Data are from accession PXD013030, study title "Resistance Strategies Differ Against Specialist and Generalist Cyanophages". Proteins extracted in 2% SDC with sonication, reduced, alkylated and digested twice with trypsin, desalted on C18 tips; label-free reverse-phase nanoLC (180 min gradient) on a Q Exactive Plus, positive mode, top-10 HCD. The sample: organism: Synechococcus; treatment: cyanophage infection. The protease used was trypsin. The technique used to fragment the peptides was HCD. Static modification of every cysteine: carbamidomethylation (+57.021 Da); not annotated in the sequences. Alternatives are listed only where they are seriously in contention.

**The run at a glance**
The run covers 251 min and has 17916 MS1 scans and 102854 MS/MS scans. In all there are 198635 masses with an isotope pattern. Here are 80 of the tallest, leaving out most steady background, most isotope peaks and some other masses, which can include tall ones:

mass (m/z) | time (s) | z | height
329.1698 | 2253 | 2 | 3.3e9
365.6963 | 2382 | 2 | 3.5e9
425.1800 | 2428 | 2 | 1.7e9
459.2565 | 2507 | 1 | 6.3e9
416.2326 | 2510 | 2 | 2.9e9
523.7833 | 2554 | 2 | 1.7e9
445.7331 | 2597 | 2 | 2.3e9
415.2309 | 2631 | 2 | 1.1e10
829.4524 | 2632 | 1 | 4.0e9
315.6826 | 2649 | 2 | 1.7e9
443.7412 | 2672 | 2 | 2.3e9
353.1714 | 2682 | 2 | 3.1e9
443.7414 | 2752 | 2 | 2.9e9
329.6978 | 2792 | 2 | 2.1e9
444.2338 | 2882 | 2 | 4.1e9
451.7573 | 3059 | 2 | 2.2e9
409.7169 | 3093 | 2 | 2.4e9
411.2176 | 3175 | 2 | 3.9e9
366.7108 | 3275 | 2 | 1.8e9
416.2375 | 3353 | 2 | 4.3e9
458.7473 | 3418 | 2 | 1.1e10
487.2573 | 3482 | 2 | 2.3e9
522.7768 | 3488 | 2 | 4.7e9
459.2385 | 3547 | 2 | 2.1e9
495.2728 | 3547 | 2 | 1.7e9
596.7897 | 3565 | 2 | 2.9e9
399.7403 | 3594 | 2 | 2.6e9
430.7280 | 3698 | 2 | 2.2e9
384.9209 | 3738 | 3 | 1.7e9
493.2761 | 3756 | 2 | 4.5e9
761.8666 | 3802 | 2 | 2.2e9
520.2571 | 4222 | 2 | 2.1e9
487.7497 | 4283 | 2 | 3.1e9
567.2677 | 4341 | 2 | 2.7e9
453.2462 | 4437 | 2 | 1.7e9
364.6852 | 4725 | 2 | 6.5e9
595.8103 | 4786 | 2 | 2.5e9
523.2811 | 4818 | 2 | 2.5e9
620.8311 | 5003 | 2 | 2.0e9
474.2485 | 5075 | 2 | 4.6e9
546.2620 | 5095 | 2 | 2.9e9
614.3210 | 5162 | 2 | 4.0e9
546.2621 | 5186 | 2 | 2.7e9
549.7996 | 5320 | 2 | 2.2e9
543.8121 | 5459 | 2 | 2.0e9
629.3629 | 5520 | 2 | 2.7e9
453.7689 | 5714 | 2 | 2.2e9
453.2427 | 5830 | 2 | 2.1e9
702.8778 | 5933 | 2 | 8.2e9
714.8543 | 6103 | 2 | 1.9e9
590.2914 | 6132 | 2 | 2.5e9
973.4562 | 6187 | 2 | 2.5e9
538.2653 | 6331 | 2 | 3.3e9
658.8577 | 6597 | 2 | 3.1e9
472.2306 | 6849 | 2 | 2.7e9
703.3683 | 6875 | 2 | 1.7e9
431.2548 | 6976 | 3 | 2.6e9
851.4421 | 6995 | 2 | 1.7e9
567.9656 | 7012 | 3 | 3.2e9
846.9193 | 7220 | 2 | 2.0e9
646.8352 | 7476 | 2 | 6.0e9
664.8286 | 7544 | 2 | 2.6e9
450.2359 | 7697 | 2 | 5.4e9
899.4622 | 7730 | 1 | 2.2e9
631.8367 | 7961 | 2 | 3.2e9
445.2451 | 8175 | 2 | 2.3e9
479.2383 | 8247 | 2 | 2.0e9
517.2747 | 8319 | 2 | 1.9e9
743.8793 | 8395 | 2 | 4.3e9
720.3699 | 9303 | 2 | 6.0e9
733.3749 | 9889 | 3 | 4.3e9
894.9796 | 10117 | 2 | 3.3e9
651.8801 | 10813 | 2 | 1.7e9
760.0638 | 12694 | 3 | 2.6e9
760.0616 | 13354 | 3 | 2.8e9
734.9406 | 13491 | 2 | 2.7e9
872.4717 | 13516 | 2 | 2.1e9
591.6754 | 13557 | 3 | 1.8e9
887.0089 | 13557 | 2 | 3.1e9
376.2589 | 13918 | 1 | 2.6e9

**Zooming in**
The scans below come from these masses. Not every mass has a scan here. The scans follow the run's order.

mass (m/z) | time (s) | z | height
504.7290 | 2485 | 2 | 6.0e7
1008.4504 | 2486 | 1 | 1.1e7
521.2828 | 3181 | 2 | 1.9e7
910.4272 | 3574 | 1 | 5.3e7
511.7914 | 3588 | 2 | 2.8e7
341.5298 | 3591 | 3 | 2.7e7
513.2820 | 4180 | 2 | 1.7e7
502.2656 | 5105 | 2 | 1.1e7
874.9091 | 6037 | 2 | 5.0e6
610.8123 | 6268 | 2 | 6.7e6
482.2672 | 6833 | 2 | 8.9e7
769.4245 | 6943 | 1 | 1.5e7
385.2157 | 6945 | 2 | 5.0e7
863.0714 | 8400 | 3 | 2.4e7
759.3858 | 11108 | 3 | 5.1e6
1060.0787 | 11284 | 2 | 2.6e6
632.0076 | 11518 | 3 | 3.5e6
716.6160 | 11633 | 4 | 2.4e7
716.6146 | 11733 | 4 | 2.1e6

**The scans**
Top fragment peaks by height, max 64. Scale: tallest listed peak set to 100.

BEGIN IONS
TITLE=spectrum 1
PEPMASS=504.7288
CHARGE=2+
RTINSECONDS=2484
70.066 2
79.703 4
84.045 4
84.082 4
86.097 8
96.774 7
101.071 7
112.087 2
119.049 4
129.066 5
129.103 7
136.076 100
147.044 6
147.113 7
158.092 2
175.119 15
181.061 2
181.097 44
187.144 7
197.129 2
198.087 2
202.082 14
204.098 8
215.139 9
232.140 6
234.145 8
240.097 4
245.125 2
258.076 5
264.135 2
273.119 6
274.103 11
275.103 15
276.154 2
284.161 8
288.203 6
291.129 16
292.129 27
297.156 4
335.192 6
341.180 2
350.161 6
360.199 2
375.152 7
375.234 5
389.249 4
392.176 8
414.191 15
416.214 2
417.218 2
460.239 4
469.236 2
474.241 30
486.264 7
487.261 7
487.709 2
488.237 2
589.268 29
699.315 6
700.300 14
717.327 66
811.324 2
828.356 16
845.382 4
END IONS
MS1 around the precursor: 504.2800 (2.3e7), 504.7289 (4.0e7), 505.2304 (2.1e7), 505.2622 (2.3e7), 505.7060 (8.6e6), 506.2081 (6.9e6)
Peptide call: YQQDGGQGR (confidence 99%)
Peak assignments: 175.119 y1 +R; 232.140 y2 +G; 360.199 y3 +Q; 417.218 y4 +G; 474.241 y5 +G; 589.268 y6 +D; 717.327 y7 +Q; 845.382 y8 +Q; 292.129 b2 +YQ; 158.092 y1-NH3; 699.315 y7-H2O; 700.300 y7-NH3; 350.161 y7-H2O(2+); 828.356 y8-NH3; 414.191 y8-H2O(2+); 275.103 b2-NH3; 264.135 a2; 84.045 imm(Q-NH3); 101.071 imm(Q); 112.087 imm(R-NH3); 136.076 imm(Y)

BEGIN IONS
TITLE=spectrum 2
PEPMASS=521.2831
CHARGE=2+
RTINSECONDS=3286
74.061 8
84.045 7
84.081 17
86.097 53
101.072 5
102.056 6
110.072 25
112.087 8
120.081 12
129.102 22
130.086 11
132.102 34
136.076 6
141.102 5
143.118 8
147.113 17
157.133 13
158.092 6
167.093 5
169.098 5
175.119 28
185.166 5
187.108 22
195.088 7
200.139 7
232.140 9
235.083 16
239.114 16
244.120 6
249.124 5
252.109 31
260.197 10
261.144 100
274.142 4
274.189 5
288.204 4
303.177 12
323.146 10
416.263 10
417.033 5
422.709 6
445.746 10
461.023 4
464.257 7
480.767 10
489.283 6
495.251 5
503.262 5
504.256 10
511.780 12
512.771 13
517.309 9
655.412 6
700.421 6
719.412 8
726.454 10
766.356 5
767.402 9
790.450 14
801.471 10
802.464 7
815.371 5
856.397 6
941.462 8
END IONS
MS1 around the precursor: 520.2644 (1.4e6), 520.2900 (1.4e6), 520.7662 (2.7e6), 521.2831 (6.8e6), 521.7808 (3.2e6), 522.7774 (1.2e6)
Peptide call: NHAAAGM(+15.99)LLK (confidence 90%)
Peak assignments: 147.113 y1 +K; 260.197 y2 +L; 719.412 y7; 790.450 y8 +A; 464.257 y9(2+) +H; 252.109 b2 +NH; 323.146 b3 +A; 129.102 y1-H2O; 130.086 y1-NH3; 655.412 y7-CH4SO; 726.454 y8-CH4SO; 235.083 b2-NH3; 489.283 p-CH4SO(2+); 512.771 p-NH3(2+); 84.081 imm(K-NH3); 86.097 imm(L/I); 110.072 imm(H)

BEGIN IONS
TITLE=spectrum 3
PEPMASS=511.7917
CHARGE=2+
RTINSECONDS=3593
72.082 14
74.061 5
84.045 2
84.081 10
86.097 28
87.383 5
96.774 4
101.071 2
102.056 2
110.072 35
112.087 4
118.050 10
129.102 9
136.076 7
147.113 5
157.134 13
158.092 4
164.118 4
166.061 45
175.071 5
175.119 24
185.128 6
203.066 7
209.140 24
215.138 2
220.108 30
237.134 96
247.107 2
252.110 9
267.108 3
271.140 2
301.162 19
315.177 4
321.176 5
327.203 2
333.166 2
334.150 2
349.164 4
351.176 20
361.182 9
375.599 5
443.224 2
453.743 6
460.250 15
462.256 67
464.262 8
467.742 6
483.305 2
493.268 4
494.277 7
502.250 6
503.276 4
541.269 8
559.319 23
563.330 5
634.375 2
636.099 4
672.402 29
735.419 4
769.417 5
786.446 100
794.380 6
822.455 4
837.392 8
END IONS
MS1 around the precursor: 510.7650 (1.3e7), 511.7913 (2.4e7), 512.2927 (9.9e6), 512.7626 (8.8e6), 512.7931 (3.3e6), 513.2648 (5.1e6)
Peptide call: VHNLVVGER (confidence 99%)
Peak assignments: 175.119 y1 +R; 361.182 y3 +GE; 460.250 y4 +V; 559.319 y5 +V; 672.402 y6 +L; 786.446 y7 +N; 462.256 y8(2+) +H; 237.134 b2 +VH; 351.176 b3 +N; 464.262 b4 +L; 563.330 b5 +V; 158.092 y1-NH3; 443.224 y4-NH3; 769.417 y7-NH3; 453.743 y8-NH3(2+); 333.166 b3-H2O; 334.150 b3-NH3; 209.140 a2; 503.276 p-NH3(2+); 252.110 internal HN; 327.203 internal NLV; 72.082 imm(V); 84.045 imm(E-H2O); 86.097 imm(L/I); 102.056 imm(E); 110.072 imm(H); 112.087 imm(R-NH3)

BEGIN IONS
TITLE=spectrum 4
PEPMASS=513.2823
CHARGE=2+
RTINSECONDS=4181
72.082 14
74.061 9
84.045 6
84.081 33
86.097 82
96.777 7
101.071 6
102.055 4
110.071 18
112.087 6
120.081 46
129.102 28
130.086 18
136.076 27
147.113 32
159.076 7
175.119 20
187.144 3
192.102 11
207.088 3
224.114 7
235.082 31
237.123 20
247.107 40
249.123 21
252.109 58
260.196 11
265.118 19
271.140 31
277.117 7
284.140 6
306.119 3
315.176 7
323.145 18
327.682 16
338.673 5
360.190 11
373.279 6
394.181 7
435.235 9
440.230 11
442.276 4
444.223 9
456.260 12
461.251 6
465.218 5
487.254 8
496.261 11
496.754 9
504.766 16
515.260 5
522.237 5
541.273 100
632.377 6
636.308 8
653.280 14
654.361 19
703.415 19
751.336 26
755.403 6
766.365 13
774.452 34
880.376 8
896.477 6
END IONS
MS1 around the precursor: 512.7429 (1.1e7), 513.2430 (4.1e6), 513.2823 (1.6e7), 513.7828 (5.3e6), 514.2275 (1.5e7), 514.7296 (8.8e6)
Relative to scan 2, the neutral mass is about 16.00 Da lighter. Recurring here: scan 2's b2, b3, y1 and y2. Shifted by that mass, divided by the ion's charge: that scan's y7 to 703.415, y8 to 774.452, y9(2+) to 456.260.
Peptide call: NHAAAGMLLK (confidence 99%)
Peak assignments: 147.113 y1 +K; 260.196 y2 +L; 373.279 y3 +L; 632.377 y6 +AGM; 703.415 y7 +A; 774.452 y8 +A; 456.260 y9(2+) +H; 252.109 b2 +NH; 323.145 b3 +A; 394.181 b4 +A; 465.218 b5 +A; 522.237 b6 +G; 653.280 b7 +M; 766.365 b8 +L; 440.230 b9(2+) +L; 129.102 y1-H2O; 130.086 y1-NH3; 235.082 b2-NH3; 306.119 b3-NH3; 224.114 a2; 504.766 p-NH3(2+); 271.140 internal AAAG; 84.081 imm(K-NH3); 86.097 imm(L/I); 110.071 imm(H)

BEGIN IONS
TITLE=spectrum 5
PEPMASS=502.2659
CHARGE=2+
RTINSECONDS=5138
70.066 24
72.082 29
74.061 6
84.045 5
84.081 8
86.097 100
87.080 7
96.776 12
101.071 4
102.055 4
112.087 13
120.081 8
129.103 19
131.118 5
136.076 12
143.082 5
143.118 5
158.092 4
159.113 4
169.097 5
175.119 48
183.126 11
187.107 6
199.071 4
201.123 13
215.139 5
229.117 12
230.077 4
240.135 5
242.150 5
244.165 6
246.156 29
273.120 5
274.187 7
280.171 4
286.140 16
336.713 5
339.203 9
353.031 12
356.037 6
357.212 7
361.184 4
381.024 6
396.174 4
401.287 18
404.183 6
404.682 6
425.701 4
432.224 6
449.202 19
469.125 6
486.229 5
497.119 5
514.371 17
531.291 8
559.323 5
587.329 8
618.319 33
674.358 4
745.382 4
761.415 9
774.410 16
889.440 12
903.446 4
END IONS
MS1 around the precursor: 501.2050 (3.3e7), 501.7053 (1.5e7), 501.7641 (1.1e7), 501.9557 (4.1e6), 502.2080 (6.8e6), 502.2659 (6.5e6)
Peptide call: IDGVSVADAR via the M+1 peak (confidence 99%)
Peak assignments: 175.119 y1 +R; 246.156 y2 +A; 361.184 y3 +D; 432.224 y4 +A; 531.291 y5 +V; 618.319 y6 +S; 774.410 y8 +GV; 889.440 y9 +D; 229.117 b2 +ID; 286.140 b3 +G; 158.092 y1-NH3; 201.123 a2; 159.113 internal VS-CO; 169.097 internal VS-H2O; 187.107 internal VS; 357.212 internal VSVA; 72.082 imm(V); 86.097 imm(L/I); 112.087 imm(R-NH3)

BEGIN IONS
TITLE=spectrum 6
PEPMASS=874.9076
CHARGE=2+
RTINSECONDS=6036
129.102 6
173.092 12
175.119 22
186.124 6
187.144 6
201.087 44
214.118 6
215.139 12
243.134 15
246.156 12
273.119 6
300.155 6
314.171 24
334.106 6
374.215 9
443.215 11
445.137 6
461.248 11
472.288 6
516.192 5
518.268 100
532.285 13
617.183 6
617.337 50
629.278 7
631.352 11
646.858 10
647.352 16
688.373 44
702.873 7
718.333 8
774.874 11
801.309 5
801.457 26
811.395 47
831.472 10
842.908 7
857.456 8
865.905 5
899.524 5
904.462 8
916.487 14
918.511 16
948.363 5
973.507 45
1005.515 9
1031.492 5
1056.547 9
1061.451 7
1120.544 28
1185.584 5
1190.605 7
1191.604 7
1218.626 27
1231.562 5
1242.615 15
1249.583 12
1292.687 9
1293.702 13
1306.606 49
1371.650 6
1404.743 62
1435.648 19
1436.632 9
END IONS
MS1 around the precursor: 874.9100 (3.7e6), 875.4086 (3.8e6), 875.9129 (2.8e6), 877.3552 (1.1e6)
Peptide call: AEIEGEM(+15.99)GDLAVGSQAR (confidence 99%)
Peak assignments: 175.119 y1 +R; 246.156 y2 +A; 374.215 y3 +Q; 461.248 y4 +S; 518.268 y5 +G; 617.337 y6 +V; 688.373 y7 +A; 801.457 y8 +L; 916.487 y9 +D; 973.507 y10 +G; 1120.544 y11 +M(+15.99); 1249.583 y12 +E; 1306.606 y13 +G; 1435.648 y14 +E; 718.333 y14(2+); 774.874 y15(2+) +I; 201.087 b2 +AE; 314.171 b3 +I; 443.215 b4 +E; 629.278 b6 +GE; 948.363 b9 +M(+15.99)GD; 1061.451 b10 +L; 1231.562 b12 +AV; 1056.547 y11-CH4SO; 1185.584 y12-CH4SO; 1242.615 y13-CH4SO; 1371.650 y14-CH4SO; 173.092 a2; 842.908 p-CH4SO(2+); 865.905 p-H2O(2+); 215.139 internal EI-CO; 243.134 internal EI; 273.119 internal GSQ; 300.155 internal IEG; 334.106 internal GEM(+15.99)

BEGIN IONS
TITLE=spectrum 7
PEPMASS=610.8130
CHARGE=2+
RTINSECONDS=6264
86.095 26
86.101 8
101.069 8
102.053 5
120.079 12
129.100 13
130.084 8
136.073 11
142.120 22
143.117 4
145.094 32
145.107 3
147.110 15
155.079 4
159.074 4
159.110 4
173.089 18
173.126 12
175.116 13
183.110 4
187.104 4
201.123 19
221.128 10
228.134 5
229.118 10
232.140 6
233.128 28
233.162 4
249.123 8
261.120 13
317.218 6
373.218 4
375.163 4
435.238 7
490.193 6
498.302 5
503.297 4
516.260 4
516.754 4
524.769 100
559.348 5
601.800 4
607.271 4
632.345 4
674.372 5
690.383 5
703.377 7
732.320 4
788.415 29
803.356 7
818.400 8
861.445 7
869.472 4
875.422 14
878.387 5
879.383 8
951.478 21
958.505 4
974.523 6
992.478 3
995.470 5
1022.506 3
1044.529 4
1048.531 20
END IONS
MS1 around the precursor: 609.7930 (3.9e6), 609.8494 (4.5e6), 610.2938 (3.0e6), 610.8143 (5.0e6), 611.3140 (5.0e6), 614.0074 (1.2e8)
Peptide call: TAPYNDLEAVK (confidence 99%)
Peak assignments: 147.110 y1 +K; 317.218 y3 +AV; 559.348 y5 +LE; 674.372 y6 +D; 788.415 y7 +N; 951.478 y8 +Y; 1048.531 y9 +P; 524.769 y9(2+); 173.089 b2 +TA; 130.084 y1-NH3; 516.260 y9-NH3(2+); 155.079 b2-H2O; 145.094 a2; 601.800 p-H2O(2+); 201.123 internal DL-CO; 229.118 internal DL; 490.193 internal PYND; 732.320 internal PYNDLE; 86.095 imm(L/I); 136.073 imm(Y)

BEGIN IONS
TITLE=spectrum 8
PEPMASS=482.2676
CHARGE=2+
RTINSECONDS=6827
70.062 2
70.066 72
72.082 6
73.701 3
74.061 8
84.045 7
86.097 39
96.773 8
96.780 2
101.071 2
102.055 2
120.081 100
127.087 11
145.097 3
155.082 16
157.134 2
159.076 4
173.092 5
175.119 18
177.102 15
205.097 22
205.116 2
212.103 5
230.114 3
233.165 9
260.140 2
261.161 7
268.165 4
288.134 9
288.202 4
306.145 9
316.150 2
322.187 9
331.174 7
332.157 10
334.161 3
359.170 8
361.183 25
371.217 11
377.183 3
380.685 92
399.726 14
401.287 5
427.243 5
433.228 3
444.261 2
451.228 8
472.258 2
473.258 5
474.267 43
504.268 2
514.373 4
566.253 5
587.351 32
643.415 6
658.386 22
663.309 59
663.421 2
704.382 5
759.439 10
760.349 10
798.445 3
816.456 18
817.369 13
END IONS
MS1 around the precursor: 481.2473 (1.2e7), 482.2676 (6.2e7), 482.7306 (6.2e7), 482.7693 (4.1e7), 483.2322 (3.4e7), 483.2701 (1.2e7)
Peptide call: FGTAILGER (confidence 99%)
Peak assignments: 175.119 y1 +R; 361.183 y3 +GE; 474.267 y4 +L; 587.351 y5 +I; 658.386 y6 +A; 759.439 y7 +T; 816.456 y8 +G; 205.097 b2 +FG; 306.145 b3 +T; 377.183 b4 +A; 371.217 y7-H2O(2+); 798.445 y8-H2O; 399.726 y8-H2O(2+); 288.134 b3-H2O; 359.170 b4-H2O; 472.258 b5-H2O; 177.102 a2; 473.258 p-H2O(2+); 145.097 internal TA-CO; 155.082 internal TA-H2O; 159.076 internal GT; 173.092 internal TA; 212.103 internal GTA-H2O; 230.114 internal GTA; 74.061 imm(T); 84.045 imm(E-H2O); 86.097 imm(L/I); 102.055 imm(E); 120.081 imm(F)

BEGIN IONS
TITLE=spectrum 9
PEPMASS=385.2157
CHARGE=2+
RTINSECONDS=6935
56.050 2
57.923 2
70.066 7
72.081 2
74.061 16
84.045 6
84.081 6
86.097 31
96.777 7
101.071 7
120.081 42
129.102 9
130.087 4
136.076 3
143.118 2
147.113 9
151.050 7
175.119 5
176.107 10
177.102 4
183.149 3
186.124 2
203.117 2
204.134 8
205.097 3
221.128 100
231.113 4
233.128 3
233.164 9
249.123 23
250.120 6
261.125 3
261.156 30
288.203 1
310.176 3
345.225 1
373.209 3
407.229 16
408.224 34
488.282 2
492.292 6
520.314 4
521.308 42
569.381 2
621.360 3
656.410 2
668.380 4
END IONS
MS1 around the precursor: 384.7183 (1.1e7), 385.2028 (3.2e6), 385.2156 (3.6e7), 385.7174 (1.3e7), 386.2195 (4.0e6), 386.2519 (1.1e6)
Peptide call: TFIFGGK (confidence 99%)
Peak assignments: 147.113 y1 +K; 204.134 y2 +G; 261.156 y3 +G; 408.224 y4 +F; 521.308 y5 +I; 668.380 y6 +F; 249.123 b2 +TF; 129.102 y1-H2O; 130.087 y1-NH3; 186.124 y2-H2O; 231.113 b2-H2O; 74.061 a1; 221.128 a2; 177.102 internal FG-CO; 205.097 internal FG; 84.081 imm(K-NH3); 86.097 imm(L/I); 120.081 imm(F)

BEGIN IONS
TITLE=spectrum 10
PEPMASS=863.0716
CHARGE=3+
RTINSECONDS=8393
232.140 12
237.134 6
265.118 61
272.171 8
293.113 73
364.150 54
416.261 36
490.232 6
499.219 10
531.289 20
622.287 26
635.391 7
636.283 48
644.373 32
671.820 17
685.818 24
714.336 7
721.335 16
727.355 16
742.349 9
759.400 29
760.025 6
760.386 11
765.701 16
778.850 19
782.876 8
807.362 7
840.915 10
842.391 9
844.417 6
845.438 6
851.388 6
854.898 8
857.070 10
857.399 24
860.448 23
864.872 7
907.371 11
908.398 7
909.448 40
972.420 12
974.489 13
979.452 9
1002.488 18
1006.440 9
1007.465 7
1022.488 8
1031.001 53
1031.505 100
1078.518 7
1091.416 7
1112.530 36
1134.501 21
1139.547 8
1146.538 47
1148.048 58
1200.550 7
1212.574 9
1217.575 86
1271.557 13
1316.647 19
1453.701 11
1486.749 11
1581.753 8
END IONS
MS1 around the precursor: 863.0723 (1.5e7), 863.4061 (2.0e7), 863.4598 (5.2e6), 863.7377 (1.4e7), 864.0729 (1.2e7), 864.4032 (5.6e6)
Peptide call: unidentified

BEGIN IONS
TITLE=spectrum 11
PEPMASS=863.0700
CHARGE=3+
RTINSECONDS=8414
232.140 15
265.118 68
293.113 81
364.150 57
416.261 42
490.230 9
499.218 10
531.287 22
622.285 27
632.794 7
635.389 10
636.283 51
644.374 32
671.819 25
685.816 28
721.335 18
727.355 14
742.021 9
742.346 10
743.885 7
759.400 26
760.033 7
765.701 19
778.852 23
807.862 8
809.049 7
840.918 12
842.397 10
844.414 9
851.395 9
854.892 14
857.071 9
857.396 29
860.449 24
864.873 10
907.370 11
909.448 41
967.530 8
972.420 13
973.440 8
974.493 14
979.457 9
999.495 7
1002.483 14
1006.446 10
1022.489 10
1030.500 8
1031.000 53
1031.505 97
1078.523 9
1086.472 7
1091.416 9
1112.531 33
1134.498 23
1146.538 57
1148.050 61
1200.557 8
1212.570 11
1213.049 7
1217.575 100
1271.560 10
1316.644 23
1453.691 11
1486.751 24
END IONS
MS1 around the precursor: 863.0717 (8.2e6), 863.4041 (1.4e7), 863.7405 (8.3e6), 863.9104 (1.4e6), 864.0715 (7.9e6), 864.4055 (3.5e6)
Peptide call: none found

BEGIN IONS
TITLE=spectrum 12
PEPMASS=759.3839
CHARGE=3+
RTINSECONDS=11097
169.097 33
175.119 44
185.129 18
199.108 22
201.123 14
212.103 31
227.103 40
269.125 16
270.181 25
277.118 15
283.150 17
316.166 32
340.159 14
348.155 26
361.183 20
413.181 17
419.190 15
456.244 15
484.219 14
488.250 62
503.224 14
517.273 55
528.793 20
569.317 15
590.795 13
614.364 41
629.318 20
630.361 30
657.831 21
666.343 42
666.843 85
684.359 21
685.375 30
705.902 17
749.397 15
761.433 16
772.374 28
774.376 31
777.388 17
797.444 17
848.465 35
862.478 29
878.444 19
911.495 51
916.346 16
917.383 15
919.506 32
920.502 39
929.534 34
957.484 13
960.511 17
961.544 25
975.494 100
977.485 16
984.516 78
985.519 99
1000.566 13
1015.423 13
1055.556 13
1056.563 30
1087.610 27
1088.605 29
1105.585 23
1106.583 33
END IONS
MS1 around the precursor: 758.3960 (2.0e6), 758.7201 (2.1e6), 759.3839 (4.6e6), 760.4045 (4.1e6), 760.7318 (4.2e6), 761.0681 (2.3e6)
Peptide call: VGLLDADIYGPN(+0.98)APTM(+15.99)LGVADR via the M+1 peak (confidence 50%); or VGLLDADIYGPNAPTM(+15.99)LGVADR via the M+2 peak (confidence 40%)
Either deamidation, or the instrument picked a heavier isotope.
Peak assignments (top candidate): 175.119 y1 +R; 361.183 y3 +AD; 517.273 y5 +GV; 630.361 y6 +L; 777.388 y7 +M(+15.99); 878.444 y8 +T; 975.494 y9 +P; 488.250 y9(2+); 270.181 b3 +VGL; 684.359 b7; 797.444 b8 +I; 960.511 b9 +Y; 911.495 y9-CH4SO; 957.484 y9-H2O; 666.343 b7-H2O

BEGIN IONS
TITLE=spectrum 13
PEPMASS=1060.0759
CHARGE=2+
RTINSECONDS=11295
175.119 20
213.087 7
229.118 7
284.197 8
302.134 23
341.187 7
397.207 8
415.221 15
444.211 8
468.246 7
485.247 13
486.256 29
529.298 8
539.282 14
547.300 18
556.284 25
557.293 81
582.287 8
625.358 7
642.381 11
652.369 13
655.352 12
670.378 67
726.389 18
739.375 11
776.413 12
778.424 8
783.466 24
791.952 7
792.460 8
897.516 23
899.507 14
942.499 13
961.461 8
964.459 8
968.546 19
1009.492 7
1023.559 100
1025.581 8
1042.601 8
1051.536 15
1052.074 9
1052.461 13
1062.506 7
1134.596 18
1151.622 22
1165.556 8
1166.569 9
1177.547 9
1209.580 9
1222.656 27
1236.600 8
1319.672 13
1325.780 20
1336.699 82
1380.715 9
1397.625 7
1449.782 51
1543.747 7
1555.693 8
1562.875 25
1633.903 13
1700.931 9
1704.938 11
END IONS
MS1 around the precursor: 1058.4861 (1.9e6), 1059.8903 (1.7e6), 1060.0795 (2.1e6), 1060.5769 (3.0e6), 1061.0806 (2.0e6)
Peptide call: SDVLAALINAQPSIAVAGSHGK (confidence 99%)
Peak assignments: 485.247 y5; 556.284 y6 +A; 655.352 y7 +V; 726.389 y8 +A; 1023.559 y11 +PSI; 1151.622 y12 +Q; 1222.656 y13 +A; 1336.699 y14 +N; 1449.782 y15 +I; 1562.875 y16 +L; 1633.903 y17 +A; 1704.938 y18 +A; 302.134 b3 +SDV; 415.221 b4 +L; 486.256 b5 +A; 557.293 b6 +A; 670.378 b7 +L; 783.466 b8 +I; 968.546 b10 +NA; 1134.596 y12-NH3; 1319.672 y14-NH3; 397.207 b4-H2O; 468.246 b5-H2O; 539.282 b6-H2O; 652.369 b7-H2O; 529.298 a6; 642.381 a7; 284.197 internal VLA

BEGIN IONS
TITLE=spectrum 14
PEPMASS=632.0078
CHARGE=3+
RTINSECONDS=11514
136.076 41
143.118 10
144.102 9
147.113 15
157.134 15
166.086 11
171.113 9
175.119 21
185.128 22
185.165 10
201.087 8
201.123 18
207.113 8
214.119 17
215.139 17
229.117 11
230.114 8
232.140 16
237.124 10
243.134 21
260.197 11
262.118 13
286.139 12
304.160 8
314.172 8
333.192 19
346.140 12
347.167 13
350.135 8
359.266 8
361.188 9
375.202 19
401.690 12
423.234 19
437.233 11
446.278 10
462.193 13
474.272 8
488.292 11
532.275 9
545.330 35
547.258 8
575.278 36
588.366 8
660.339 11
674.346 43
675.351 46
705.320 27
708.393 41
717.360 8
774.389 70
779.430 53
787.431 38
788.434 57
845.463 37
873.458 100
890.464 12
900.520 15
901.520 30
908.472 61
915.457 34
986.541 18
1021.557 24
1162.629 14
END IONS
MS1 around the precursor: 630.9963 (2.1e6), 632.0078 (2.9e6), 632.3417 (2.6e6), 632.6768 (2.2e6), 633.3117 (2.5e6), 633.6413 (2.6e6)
Peptide call: unknown

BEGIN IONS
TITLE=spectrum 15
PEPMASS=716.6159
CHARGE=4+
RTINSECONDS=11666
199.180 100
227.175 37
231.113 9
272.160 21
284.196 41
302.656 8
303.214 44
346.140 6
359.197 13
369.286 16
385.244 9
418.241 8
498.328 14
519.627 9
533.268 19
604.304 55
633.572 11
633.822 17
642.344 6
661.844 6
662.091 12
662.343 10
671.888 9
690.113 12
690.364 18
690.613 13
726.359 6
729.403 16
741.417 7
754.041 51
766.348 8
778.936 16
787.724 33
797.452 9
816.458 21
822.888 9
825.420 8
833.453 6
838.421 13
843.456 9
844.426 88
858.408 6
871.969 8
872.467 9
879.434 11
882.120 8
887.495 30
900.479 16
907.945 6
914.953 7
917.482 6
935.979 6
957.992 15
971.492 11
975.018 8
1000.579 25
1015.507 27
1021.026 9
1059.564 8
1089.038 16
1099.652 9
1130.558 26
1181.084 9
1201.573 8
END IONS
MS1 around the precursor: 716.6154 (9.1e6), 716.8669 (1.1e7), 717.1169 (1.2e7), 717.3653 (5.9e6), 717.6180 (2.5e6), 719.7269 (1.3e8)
Peptide call: unassigned

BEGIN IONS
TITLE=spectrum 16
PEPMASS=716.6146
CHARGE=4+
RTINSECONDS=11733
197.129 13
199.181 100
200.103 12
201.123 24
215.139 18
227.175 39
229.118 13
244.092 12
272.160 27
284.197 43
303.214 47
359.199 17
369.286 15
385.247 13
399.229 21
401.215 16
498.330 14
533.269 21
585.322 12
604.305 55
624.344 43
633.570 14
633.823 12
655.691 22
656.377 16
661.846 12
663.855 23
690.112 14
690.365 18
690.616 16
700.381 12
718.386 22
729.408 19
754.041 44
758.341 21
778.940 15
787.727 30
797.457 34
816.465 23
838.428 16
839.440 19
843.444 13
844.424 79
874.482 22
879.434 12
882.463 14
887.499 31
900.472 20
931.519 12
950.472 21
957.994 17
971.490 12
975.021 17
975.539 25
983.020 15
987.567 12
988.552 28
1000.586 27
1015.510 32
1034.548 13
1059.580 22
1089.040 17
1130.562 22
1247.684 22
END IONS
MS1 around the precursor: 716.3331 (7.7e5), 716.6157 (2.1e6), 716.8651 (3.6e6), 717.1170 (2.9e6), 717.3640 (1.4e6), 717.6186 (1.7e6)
Peptide call: no reliable match

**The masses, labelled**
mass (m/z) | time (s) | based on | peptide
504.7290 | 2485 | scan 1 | YQQDGGQGR
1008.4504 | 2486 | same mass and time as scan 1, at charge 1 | YQQDGGQGR
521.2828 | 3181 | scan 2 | NHAAAGM(+15.99)LLK
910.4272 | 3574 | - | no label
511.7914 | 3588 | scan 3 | VHNLVVGER
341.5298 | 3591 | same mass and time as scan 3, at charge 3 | VHNLVVGER
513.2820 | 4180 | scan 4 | NHAAAGMLLK
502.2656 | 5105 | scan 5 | IDGVSVADAR via the M+1 peak
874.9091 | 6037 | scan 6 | AEIEGEM(+15.99)GDLAVGSQAR
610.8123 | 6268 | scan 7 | TAPYNDLEAVK
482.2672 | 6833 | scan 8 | FGTAILGER
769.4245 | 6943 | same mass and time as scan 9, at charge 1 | TFIFGGK
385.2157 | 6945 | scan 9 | TFIFGGK
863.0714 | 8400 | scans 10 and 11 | no label
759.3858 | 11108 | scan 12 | VGLLDADIYGPN(+0.98)APTM(+15.99)LGVADR via the M+1 peak (uncertain)
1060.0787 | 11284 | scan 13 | SDVLAALINAQPSIAVAGSHGK
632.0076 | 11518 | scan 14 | no label
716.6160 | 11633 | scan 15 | no label
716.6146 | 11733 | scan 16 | no label